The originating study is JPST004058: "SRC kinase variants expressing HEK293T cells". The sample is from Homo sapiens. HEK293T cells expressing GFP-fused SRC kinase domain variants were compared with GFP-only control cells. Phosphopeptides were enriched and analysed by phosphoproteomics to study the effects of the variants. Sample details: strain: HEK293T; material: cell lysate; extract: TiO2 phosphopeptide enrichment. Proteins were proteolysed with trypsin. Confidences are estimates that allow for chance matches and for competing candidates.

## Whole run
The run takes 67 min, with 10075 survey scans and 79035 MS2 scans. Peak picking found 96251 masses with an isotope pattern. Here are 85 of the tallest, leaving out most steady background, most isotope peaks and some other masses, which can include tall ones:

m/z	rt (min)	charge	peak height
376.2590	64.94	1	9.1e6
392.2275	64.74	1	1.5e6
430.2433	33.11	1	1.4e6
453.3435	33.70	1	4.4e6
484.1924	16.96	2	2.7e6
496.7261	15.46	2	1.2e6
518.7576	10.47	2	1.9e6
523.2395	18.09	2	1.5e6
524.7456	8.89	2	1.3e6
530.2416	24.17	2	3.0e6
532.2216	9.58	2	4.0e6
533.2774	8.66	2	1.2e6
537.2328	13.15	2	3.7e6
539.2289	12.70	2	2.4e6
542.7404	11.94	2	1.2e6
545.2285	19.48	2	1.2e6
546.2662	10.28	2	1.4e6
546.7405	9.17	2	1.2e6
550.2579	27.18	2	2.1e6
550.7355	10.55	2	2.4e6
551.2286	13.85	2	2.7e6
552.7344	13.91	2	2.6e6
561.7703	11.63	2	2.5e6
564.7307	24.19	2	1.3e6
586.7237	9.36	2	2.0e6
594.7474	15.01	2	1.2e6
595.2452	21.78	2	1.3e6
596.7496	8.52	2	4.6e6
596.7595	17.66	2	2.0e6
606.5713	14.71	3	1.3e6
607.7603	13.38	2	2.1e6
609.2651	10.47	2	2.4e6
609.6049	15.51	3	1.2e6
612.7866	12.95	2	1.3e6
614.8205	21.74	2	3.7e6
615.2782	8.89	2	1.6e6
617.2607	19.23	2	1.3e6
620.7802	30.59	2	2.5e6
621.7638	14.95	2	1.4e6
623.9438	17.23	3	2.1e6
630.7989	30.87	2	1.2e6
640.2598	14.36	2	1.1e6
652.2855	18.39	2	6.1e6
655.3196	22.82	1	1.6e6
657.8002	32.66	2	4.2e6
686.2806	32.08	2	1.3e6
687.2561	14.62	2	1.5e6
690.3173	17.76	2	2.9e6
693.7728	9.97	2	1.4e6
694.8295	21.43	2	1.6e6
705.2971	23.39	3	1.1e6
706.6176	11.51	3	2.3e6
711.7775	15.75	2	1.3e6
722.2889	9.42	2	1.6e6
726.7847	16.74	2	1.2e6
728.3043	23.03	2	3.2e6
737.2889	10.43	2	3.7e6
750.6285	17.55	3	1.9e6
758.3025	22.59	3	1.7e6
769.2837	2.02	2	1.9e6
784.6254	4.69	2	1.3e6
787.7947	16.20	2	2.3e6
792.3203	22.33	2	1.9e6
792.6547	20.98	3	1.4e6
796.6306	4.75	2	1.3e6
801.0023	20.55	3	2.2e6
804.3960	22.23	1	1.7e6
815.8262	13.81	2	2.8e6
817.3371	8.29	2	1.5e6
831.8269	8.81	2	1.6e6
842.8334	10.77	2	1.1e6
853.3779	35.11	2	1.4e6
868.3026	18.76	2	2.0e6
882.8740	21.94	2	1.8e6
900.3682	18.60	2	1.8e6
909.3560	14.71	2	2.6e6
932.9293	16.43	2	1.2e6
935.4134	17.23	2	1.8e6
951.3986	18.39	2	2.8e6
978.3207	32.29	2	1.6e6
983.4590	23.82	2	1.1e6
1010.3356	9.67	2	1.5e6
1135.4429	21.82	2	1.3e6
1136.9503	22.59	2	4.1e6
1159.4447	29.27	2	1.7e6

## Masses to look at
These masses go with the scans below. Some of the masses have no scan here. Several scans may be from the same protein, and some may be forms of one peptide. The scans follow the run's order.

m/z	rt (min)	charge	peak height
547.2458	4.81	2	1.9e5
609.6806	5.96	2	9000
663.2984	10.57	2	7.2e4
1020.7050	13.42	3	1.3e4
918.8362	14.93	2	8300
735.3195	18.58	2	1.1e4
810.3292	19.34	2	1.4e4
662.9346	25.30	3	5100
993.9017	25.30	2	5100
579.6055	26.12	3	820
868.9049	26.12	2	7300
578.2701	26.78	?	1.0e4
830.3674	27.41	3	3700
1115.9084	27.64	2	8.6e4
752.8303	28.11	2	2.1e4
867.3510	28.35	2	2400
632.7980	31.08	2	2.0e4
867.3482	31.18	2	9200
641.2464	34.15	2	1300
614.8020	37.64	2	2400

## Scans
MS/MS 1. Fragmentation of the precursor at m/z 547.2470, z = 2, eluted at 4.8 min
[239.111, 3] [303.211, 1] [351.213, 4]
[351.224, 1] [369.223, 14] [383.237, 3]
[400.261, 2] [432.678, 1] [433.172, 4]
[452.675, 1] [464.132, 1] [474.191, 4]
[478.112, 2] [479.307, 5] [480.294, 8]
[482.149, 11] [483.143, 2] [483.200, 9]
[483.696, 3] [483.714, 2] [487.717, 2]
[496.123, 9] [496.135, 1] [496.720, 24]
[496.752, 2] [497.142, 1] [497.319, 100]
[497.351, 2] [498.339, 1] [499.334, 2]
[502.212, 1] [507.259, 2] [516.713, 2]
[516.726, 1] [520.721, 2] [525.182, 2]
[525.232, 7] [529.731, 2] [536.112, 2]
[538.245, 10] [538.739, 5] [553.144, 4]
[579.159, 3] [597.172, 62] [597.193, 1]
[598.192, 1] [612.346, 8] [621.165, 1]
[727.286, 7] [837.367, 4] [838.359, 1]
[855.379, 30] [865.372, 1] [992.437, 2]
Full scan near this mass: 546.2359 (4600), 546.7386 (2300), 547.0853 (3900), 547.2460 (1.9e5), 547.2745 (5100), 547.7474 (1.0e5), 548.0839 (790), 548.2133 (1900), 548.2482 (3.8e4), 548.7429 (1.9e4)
Assignments: 303.211 = y2 +RK, 400.261 = y3 +P, 497.319 = y4 +P, 612.346 = y5 +D, 855.379 = y6 +Y[+79.9663], 992.437 = y7 +H, 496.720 = y7^2, 239.111 = b2 +TH, 482.149 = b3 +Y[+79.9663], 597.172 = b4 +D, 474.191 = b7^2 +PPR, 383.237 = y3-17, 479.307 = y4-18, 480.294 = y4-17, 837.367 = y6-18, 838.359 = y6-17, 487.717 = y7-18^2, 464.132 = b3-18, 579.159 = b4-18, 538.245 = prec-18^2, 538.739 = prec-17^2, 351.213 = internal-PPR, 496.123 = internal-HY[+79.9663]D
Best candidate: THY[+79.9663]DPPRK
Assignment confidence: 99%
Could also be: nothing close
Protein: Heterogeneous nuclear ribonucleoprotein H (HNRNPH1, P31943) (or a close relative)

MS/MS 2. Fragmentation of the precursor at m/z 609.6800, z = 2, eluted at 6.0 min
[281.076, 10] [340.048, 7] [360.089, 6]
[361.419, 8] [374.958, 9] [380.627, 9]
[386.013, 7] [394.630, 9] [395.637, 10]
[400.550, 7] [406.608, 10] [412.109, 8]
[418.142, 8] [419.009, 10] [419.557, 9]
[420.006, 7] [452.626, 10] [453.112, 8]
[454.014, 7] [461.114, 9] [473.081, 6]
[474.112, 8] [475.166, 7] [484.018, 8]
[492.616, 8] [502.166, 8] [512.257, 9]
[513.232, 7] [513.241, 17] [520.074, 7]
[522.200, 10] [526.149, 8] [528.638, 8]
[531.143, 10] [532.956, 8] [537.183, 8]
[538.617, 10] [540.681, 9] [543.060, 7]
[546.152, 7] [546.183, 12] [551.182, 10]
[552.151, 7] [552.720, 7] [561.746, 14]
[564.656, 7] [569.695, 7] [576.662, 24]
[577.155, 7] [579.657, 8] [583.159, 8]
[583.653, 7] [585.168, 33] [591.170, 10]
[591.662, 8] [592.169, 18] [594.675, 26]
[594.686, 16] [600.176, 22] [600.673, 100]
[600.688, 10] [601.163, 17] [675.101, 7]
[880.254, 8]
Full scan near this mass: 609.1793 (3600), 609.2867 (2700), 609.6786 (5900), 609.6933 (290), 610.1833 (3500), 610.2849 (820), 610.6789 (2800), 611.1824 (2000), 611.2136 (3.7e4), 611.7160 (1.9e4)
Assignments: no assignments
Best candidate: no confident match

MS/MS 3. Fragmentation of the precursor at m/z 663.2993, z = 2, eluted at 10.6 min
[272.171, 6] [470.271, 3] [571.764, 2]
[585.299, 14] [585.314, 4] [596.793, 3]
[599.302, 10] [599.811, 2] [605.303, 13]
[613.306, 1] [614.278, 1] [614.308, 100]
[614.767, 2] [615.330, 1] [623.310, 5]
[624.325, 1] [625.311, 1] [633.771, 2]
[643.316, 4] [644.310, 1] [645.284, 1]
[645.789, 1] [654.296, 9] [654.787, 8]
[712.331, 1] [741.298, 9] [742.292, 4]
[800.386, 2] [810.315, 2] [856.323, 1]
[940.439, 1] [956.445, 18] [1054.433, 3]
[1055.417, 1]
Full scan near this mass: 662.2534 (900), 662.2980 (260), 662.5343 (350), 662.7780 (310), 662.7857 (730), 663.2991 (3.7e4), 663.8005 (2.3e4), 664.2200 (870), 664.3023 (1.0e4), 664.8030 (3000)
Assignments: 272.171 = y2 +PR, 741.298 = y7, 856.323 = y8 +N[+0.9840], 470.271 = b4, 585.299 = b5 +N[+0.9840], 1054.433 = b10, 643.316 = y7-98, 956.445 = b10-98, 614.308 = prec-98^2, 654.296 = prec-18^2, 654.787 = prec-17^2
Best candidate: IRAEN[+0.9840]GT[+79.9663]GSSPR
Assignment confidence: 65%
Could also be: nothing close
Protein: Exosome complex component RRP46 (EXOSC5, Q9NQT4), if the peptide is right

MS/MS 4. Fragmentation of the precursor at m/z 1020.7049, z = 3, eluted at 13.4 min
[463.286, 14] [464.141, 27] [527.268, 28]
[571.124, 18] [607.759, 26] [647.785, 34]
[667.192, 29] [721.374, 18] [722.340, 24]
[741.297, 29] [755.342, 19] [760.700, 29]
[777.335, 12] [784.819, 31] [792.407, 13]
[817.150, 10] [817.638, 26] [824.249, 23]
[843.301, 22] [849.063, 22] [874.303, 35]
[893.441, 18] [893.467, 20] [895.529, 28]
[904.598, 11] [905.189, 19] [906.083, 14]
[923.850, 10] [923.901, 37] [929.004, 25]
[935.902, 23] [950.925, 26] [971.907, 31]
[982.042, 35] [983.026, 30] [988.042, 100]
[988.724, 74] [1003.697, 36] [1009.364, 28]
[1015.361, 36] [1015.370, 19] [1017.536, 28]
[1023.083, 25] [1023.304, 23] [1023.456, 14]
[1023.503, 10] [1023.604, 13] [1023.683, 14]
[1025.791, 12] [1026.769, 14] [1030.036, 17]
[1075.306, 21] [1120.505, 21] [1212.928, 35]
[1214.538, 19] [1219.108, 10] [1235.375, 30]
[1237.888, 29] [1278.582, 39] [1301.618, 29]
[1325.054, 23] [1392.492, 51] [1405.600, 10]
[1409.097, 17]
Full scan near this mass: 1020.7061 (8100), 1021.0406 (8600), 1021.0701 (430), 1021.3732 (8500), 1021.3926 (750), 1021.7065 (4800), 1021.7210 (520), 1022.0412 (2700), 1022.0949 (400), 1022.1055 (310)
Assignments: 463.286 = y4, 721.374 = y6 +EE, 792.407 = y7 +A, 893.467 = y8 +T, 1015.370 = b9-98, 1075.306 = b18-18^2, 988.042 = prec-98^3
Best candidate: NYAES[+79.9663]DHSEDEDNDNNS[+79.9663]ATAEESTKK
Assignment confidence: 15%
Could also be: NY[+79.9663]AES[+79.9663]DHSEDEDNDNNSATAEESTKK (15%); NY[+79.9663]AESDHSEDEDNDNNS[+79.9663]ATAEESTKK (10%); NY[+79.9663]AESDHS[+79.9663]EDEDNDNNSATAEESTKK (5%)
Protein: Arginine-glutamic acid dipeptide repeats protein (RERE, Q9P2R6), if the peptide is right

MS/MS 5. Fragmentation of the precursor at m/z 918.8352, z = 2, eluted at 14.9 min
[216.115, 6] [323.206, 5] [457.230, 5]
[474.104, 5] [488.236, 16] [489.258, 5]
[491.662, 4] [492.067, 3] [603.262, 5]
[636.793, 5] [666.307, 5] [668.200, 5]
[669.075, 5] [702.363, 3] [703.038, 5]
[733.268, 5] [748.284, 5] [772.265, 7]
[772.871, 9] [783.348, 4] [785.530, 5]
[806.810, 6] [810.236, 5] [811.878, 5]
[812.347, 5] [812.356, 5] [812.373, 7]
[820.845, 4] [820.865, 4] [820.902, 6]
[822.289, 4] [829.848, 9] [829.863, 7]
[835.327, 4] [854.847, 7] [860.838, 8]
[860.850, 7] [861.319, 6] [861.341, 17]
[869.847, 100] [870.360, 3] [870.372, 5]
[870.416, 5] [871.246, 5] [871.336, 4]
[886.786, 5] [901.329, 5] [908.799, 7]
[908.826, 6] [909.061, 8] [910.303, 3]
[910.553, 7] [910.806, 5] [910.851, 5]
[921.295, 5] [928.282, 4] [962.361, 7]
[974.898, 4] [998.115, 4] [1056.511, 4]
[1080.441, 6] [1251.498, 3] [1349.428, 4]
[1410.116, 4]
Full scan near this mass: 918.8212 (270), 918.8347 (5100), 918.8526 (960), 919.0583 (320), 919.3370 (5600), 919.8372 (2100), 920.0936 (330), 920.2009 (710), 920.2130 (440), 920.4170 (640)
Assignments: no assignments
Best candidate: not identified

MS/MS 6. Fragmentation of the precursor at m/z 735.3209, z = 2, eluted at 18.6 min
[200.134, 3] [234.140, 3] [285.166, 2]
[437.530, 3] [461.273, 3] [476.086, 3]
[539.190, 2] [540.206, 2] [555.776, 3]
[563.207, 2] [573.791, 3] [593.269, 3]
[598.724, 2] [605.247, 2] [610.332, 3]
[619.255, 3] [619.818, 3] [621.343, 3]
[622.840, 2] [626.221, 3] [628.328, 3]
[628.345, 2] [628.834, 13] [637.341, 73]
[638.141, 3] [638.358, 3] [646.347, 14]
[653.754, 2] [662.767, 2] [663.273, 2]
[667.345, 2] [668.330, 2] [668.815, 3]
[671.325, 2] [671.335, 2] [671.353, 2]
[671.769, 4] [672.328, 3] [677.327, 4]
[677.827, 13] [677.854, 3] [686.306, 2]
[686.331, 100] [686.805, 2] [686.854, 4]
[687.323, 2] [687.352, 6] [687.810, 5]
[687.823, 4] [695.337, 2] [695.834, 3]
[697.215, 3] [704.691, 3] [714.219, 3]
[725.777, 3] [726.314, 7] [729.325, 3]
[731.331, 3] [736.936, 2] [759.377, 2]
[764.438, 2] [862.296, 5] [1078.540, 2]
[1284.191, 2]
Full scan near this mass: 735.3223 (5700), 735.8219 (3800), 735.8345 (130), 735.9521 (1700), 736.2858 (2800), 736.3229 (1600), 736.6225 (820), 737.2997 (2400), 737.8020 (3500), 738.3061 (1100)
Assignments: 234.140 = y2 +SK, 461.273 = y4 +NL, 764.438 = y6 +RF, 285.166 = b2 +RQ, 539.190 = b4 +SS[+79.9663], 862.296 = b6 +S[+79.9663]R, 653.754 = b10-17^2, 686.331 = prec-98^2, 726.314 = prec-18^2
Best candidate: RQSS[+79.9663]S[+79.9663]RFNLSK
Assignment confidence: 40%
Could also be: RQS[+79.9663]SS[+79.9663]RFNLSK (40%); RQS[+79.9663]S[+79.9663]SRFNLSK (15%)
Protein: Serine/threonine-protein phosphatase 2A 56 kDa regulatory subunit delta isoform (PPP2R5D, Q14738)

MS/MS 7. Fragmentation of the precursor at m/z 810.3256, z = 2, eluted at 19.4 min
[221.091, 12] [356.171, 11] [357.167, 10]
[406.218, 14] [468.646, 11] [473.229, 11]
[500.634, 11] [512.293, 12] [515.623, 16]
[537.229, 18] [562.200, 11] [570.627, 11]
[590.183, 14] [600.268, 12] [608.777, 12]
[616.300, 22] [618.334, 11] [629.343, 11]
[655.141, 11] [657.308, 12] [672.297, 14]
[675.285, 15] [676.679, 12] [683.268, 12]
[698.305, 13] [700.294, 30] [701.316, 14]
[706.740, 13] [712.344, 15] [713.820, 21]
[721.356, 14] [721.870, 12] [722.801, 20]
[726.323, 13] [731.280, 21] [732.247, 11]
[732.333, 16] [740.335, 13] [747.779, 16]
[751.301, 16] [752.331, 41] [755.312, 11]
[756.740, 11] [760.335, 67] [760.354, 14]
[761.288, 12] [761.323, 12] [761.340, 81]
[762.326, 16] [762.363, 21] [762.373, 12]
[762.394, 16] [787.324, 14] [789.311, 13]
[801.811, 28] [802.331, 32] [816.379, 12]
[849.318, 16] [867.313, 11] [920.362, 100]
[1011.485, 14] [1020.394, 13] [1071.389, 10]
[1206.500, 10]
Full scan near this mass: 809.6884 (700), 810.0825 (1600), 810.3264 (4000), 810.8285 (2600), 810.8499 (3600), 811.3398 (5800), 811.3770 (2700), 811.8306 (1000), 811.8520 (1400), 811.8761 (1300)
Assignments: 920.362 = y8, 731.280 = y12^2, 537.229 = b5, 700.294 = b6 +Y, 683.268 = b6-17, 672.297 = a6, 761.340 = prec-98^2, 801.811 = prec-17^2
Best candidate: GTSQYYPSY[+79.9663]SGSSR
Assignment confidence: 35%
Could also be: GTSQYYPSYS[+79.9663]GSSR (10%); GTSQYYPSYSGS[+79.9663]SR (5%); GTSQYYPSYSGSS[+79.9663]R (5%)
Protein: Isoform E47 of Transcription factor E2-alpha (TCF3, P15923-2) (or a close relative), if the peptide is right

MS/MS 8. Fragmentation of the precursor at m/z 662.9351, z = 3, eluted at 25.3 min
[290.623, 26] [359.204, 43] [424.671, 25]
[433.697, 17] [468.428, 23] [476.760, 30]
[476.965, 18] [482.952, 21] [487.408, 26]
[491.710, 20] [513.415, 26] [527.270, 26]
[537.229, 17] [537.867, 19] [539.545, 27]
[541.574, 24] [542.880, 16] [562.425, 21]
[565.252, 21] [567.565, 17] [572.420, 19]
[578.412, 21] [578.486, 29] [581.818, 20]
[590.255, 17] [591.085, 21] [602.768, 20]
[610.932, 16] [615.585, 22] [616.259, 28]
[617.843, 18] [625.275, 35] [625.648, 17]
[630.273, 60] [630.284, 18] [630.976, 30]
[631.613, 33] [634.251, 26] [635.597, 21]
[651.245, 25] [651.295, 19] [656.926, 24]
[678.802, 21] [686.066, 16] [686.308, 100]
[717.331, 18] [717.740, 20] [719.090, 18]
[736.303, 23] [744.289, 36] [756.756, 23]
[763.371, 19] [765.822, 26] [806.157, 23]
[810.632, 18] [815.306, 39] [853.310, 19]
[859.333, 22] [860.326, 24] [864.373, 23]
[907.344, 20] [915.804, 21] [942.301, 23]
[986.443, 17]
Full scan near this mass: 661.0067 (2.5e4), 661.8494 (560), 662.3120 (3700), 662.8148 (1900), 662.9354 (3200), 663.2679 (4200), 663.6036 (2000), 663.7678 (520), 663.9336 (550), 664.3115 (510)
Assignments: 359.204 = y3 +PSR, 686.308 = y6 +PDD, 853.310 = y7 +S[+79.9663], 678.802 = y11^2, 736.303 = y12^2 +D, 744.289 = b6, 859.333 = b7 +D, 651.245 = b10^2 +FKS[+79.9663], 765.822 = b13-98^2, 630.273 = prec-98^3, 656.926 = prec-18^3
Best candidate: SGKY[+79.9663]DLDFKS[+79.9663]PDDPSR
Assignment confidence: 85%
Could also be: nothing close
Protein: Alpha-enolase (ENO1, P06733)

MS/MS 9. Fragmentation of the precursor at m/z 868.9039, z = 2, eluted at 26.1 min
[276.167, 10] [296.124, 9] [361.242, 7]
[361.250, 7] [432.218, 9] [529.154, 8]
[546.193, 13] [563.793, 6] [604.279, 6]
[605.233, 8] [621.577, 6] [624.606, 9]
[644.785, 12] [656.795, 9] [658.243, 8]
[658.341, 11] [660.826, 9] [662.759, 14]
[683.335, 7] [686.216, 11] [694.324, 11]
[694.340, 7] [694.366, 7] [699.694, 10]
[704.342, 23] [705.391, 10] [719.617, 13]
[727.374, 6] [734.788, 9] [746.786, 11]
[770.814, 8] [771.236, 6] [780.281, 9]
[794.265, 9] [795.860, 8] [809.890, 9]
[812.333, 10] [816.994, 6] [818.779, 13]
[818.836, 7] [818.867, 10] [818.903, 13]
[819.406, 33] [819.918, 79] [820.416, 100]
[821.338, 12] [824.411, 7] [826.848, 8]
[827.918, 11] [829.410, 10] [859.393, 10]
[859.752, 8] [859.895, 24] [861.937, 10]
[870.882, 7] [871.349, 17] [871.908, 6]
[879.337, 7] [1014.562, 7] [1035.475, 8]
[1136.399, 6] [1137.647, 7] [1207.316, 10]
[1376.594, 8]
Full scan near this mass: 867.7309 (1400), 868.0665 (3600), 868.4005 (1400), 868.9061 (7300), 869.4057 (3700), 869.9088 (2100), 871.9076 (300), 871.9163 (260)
Assignments: 361.242 = y3 +TIK, 604.279 = y4 +Y[+79.9663], 694.324 = b5, 795.860 = b12^2, 819.918 = prec-98^2, 859.895 = prec-18^2, 820.416 = prec-98^2 M+1
Best candidate: RKS[+79.9663]ELPQDVY[+79.9663]TIK
Assignment confidence: 90%
Could also be: nothing close
Protein: Serine/threonine-protein phosphatase 2A 56 kDa regulatory subunit delta isoform (PPP2R5D, Q14738)

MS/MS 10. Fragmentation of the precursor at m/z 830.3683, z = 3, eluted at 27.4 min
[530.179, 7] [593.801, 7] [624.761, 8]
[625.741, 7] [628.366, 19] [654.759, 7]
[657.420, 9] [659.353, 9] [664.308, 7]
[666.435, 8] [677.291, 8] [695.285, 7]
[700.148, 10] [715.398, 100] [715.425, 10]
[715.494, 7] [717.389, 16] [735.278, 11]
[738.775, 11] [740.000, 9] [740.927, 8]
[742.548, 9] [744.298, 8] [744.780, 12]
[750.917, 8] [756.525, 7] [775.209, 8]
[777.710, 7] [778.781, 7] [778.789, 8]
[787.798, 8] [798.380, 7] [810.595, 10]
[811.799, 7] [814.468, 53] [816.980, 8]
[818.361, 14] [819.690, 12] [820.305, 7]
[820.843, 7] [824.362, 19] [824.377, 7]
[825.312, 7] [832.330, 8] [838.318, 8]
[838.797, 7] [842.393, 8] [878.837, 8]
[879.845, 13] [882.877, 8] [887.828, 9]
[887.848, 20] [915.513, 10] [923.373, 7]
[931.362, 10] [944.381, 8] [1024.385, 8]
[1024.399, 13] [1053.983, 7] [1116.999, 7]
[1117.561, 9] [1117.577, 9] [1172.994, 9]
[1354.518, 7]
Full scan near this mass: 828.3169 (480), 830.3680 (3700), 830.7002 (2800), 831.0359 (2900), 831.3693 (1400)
Assignments: 628.366 = y6, 715.398 = y7 +S, 814.468 = y8 +V, 915.513 = y9 +T, 1117.577 = y11 +DS, 787.798 = b14^2, 838.318 = b15^2 +T, 887.848 = b16^2 +V, 931.362 = b17^2 +S, 1024.399 = b19^2 +AD, 593.801 = y12-98^2, 1354.518 = b12-18, 695.285 = b13-98^2, 735.278 = b13-18^2, 778.789 = b14-18^2, 878.837 = b16-18^2, 824.362 = prec-18^3
Best candidate: EEETKTSN[+0.9840]GDLS[+79.9663]DSTVSADPVVK
Assignment confidence: 90%
Could also be: nothing close
Protein: WASH complex subunit 4 (WASHC4, Q2M389)

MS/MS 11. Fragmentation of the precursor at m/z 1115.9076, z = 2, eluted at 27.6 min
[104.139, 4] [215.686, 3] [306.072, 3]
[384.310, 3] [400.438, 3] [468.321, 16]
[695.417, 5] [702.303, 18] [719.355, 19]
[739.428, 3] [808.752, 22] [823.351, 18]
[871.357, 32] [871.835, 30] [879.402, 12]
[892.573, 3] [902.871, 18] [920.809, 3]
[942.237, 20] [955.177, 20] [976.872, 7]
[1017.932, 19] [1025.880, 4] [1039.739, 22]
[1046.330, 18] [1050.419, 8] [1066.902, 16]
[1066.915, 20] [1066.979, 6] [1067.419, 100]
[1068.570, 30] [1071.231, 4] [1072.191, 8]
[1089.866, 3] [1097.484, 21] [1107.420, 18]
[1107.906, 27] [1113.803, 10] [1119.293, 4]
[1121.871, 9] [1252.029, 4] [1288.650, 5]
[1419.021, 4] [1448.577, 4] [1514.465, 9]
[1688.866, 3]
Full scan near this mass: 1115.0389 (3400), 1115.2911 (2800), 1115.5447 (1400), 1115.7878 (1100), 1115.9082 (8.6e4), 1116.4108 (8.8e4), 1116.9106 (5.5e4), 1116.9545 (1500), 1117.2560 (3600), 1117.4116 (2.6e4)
Assignments: no assignments
Best candidate: unidentified

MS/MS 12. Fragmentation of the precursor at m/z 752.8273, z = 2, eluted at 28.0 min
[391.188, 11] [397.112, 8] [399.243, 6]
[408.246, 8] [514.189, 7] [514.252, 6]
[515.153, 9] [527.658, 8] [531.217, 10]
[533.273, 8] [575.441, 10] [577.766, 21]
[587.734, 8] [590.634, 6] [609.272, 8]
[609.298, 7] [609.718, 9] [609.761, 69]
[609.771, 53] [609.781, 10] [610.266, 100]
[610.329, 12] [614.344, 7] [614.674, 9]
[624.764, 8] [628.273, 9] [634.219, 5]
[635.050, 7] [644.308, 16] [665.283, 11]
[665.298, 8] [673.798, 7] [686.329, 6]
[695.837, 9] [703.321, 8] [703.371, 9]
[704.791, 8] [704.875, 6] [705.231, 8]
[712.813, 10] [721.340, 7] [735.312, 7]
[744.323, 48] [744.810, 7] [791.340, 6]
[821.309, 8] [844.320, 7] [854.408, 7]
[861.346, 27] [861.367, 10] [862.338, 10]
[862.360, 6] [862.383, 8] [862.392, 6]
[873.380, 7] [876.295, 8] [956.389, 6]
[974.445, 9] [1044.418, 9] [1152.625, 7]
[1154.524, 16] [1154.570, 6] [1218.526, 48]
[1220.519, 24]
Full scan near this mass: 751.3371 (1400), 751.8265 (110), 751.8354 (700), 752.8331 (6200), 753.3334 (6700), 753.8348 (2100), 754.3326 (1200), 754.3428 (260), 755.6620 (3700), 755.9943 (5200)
Assignments: 391.188 = y3 +TDR, 634.219 = y4 +Y[+79.9663], 861.346 = y6 +NL, 974.445 = y7 +I, 1218.526 = y9 +PM[+15.9949], 609.761 = y9^2, 673.798 = y10^2 +Q, 531.217 = b5, 644.308 = b6 +I, 844.320 = y6-17, 1154.524 = y9-64, 577.766 = y9-64^2, 665.283 = y10-17^2, 514.189 = b5-17, 854.408 = b8-17, 744.323 = prec-17^2, 610.266 = y9^2 M+1
Best candidate: TGQPM[+15.9949]INLY[+79.9663]TDR
Assignment confidence: 98%
Could also be: nothing close
Protein: RNA-binding protein FUS (FUS, P35637)

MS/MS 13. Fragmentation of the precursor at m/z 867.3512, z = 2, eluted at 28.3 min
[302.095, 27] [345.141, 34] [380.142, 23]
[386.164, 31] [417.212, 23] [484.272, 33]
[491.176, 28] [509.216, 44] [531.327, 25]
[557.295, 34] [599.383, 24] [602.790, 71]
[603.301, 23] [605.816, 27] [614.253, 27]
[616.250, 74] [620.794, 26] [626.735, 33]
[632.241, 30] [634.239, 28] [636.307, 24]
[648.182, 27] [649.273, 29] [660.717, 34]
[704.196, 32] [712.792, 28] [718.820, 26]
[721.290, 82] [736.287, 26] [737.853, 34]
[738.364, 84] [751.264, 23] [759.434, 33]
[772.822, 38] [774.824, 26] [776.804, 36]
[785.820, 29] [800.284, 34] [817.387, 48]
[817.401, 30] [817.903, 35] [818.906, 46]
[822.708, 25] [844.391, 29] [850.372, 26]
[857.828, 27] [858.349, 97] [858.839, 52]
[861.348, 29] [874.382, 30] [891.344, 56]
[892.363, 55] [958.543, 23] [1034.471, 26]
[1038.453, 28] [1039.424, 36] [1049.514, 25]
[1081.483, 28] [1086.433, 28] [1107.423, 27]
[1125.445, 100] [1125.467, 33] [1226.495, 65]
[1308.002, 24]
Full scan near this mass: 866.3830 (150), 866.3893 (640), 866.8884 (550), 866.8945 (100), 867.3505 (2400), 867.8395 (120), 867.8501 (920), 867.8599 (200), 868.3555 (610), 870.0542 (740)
Assignments: 616.250 = y4, 891.344 = y7 +GSM, 1125.445 = y9 +SF, 1226.495 = y10 +T, 721.290 = y12^2 +SQ, 785.820 = y13^2 +E, 380.142 = b3 +YES, 1107.423 = y9-18, 776.804 = y13-18^2, 491.176 = b4-17, 858.349 = prec-18^2, 858.839 = prec-17^2, 345.141 = internal-ESQ
Best candidate: YESQTSFGSMY[+79.9663]PTR
Assignment confidence: 98%
Could also be: nothing close
Protein: CXXC-type zinc finger protein 1 (CXXC1, Q9P0U4)

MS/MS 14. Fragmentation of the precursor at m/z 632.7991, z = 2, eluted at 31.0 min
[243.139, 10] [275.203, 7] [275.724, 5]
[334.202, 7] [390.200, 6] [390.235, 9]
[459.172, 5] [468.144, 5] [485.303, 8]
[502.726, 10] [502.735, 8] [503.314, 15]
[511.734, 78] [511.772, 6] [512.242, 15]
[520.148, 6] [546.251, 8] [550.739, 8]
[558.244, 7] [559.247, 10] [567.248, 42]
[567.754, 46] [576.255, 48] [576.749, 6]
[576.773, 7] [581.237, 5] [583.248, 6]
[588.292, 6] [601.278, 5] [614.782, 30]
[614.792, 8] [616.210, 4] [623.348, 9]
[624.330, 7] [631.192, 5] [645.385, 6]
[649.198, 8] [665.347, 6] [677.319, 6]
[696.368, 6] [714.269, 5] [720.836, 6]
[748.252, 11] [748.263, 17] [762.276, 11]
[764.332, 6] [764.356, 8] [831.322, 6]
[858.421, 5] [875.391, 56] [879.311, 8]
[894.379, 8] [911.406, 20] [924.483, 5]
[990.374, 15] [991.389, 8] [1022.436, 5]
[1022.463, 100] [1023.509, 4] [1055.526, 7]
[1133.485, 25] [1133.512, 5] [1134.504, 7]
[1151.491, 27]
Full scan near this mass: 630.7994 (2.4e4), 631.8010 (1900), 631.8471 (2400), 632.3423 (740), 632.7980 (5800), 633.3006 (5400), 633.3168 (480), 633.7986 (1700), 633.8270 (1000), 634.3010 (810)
Assignments: 275.203 = y2 +KK, 390.235 = y3 +D, 503.314 = y4 +L, 875.391 = y6 +Y[+79.9663]E, 1022.463 = y7 +F, 511.734 = y7^2, 1151.491 = y8 +E, 576.255 = y8^2, 390.200 = b3 +IEF, 762.276 = b5 +Y[+79.9663]E, 990.374 = b7 +LD, 485.303 = y4-18, 502.726 = y7-18^2, 1133.485 = y8-18, 567.248 = y8-18^2, 550.739 = b8-18^2, 520.148 = internal-EFY[+79.9663], 567.754 = y8-18^2 M+1
Best candidate: IEFY[+79.9663]ELDKK
Assignment confidence: 99%
Could also be: nothing close
Protein: Phosphomannomutase 2 (PMM2, O15305)

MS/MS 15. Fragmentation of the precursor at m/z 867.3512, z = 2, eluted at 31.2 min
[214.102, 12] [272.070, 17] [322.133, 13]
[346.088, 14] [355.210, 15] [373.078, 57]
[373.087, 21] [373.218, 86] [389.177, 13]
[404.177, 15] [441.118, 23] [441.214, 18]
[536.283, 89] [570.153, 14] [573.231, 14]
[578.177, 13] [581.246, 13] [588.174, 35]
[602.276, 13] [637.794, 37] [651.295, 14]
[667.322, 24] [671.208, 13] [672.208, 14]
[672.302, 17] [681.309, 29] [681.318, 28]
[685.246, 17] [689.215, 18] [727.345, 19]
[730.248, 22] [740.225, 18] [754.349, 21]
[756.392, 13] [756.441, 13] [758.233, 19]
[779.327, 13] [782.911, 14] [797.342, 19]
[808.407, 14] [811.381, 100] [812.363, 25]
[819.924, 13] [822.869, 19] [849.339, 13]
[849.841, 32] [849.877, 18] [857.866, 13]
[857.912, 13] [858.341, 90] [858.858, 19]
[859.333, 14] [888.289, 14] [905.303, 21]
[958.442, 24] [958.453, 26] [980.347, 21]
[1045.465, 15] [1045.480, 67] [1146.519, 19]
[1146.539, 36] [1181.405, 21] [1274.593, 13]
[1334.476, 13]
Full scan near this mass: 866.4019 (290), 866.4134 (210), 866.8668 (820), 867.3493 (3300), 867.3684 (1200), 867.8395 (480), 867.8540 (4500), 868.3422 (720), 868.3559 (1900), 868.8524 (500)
Assignments: 373.218 = y3 +PTR, 536.283 = y4 +Y, 667.322 = y5 +M, 754.349 = y6 +S, 811.381 = y7 +G, 958.442 = y8 +F, 1045.480 = y9 +S, 1146.519 = y10 +T, 1274.593 = y11 +Q, 637.794 = y11^2, 681.309 = y12^2 +S, 373.078 = b2 +Y[+79.9663]E, 588.174 = b4 +SQ, 689.215 = b5 +T, 980.347 = b8 +SFG, 355.210 = y3-18, 672.302 = y12-18^2, 570.153 = b4-18, 671.208 = b5-18, 758.233 = b6-18, 905.303 = b7-18, 858.341 = prec-18^2, 404.177 = internal-SQTS
Best candidate: Y[+79.9663]ESQTSFGSMYPTR
Assignment confidence: 99%
Could also be: nothing close
Protein: CXXC-type zinc finger protein 1 (CXXC1, Q9P0U4)

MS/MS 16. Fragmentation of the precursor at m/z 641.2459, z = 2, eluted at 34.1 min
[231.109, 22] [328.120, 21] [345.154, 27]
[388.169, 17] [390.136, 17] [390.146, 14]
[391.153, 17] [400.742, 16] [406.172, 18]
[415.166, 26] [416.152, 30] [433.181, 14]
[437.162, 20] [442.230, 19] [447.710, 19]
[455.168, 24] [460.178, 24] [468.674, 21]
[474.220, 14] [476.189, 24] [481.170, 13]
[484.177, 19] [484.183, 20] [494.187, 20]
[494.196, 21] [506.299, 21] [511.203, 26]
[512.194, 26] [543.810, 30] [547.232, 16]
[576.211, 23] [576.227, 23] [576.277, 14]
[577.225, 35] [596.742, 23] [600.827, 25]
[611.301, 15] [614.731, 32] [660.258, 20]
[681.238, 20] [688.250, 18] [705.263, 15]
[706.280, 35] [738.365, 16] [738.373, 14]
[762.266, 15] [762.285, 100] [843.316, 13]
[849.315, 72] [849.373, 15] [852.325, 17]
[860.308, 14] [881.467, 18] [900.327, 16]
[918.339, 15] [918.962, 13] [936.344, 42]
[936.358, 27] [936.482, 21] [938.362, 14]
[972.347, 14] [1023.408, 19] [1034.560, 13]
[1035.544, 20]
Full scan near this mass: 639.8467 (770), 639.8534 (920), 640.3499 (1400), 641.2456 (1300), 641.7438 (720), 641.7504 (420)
Assignments: 390.146 = y2 +Y[+79.9663]K, 576.227 = y3 +W, 705.263 = y4 +E, 762.285 = y5 +G, 849.315 = y6 +S, 936.344 = y7 +S, 468.674 = y7^2, 512.194 = y8^2 +S, 577.225 = b6, 706.280 = b7 +E, 918.339 = y7-18, 415.166 = b4-18, 416.152 = b4-17, 688.250 = b7-18, 231.109 = a2
Best candidate: [-17.0265]-QFSSSGEWY[+79.9663]K
Assignment confidence: 99%
Could also be: nothing close
Protein: Pre-mRNA-splicing factor SLU7 (SLU7, O95391)

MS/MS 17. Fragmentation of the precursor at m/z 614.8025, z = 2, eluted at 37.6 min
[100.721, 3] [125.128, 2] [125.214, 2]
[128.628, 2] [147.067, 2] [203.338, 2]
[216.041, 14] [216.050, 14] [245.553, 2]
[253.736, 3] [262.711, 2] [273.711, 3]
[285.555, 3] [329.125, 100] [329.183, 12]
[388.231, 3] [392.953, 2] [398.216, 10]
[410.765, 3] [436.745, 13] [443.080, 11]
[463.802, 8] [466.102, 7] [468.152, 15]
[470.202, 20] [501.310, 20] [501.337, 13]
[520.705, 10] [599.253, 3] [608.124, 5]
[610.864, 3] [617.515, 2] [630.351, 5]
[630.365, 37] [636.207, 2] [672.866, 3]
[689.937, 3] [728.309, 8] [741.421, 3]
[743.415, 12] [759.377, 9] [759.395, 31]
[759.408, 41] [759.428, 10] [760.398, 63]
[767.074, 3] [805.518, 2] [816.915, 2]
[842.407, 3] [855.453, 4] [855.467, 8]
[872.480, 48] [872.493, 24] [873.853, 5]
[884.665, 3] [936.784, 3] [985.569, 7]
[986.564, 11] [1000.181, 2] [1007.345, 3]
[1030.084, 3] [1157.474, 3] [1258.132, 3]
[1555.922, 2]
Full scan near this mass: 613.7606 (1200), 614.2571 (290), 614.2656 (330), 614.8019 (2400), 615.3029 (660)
Assignments: 388.231 = y3 +NVR, 501.310 = y4 +L, 630.351 = y5 +E, 759.395 = y6 +E, 872.480 = y7 +I, 436.745 = y7^2, 985.569 = y8 +I, 470.202 = b3 +Y[+79.9663]II, 599.253 = b4 +E, 855.453 = y7-17, 216.041 = a1, 329.125 = a2
Best candidate: Y[+79.9663]IIEELNVR
Assignment confidence: 99%
Could also be: nothing close
Protein: Isoleucine--tRNA ligase, cytoplasmic (IARS1, P41252)

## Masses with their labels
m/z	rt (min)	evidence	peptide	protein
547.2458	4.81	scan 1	THY[+79.9663]DPPRK	HNRNPH1 (or a close relative)
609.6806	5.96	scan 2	unknown	-
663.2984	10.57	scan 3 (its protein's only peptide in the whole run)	IRAEN[+0.9840]GT[+79.9663]GSSPR (uncertain)	EXOSC5, if the peptide is right (rests on one peptide)
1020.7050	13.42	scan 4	NYAES[+79.9663]DHSEDEDNDNNS[+79.9663]ATAEESTKK (only a guess)	RERE, if the peptide is right
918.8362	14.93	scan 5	unknown	-
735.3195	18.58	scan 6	RQSS[+79.9663]S[+79.9663]RFNLSK (site uncertain)	PPP2R5D
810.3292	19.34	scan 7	GTSQYYPSY[+79.9663]SGSSR (only a guess)	TCF3 (or a close relative), if the peptide is right
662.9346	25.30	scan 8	SGKY[+79.9663]DLDFKS[+79.9663]PDDPSR	ENO1
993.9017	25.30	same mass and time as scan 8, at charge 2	SGKY[+79.9663]DLDFKS[+79.9663]PDDPSR	ENO1
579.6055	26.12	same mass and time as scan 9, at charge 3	RKS[+79.9663]ELPQDVY[+79.9663]TIK	PPP2R5D
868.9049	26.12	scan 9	RKS[+79.9663]ELPQDVY[+79.9663]TIK	PPP2R5D
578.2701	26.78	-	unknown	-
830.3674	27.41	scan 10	EEETKTSN[+0.9840]GDLS[+79.9663]DSTVSADPVVK	WASHC4
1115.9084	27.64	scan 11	unknown	-
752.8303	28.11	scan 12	TGQPM[+15.9949]INLY[+79.9663]TDR	FUS
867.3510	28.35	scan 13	YESQTSFGSMY[+79.9663]PTR	CXXC1
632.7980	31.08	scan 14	IEFY[+79.9663]ELDKK	PMM2
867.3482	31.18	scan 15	Y[+79.9663]ESQTSFGSMYPTR	CXXC1
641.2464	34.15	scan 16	[-17.0265]-QFSSSGEWY[+79.9663]K	SLU7
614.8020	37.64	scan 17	Y[+79.9663]IIEELNVR	IARS1

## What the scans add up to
- Scans 6 and 9: 2 peptides of Serine/threonine-protein phosphatase 2A 56 kDa regulatory subunit delta isoform (PPP2R5D, Q14738). These scans cover residues 86-96 and 571-583 of its 602 residues.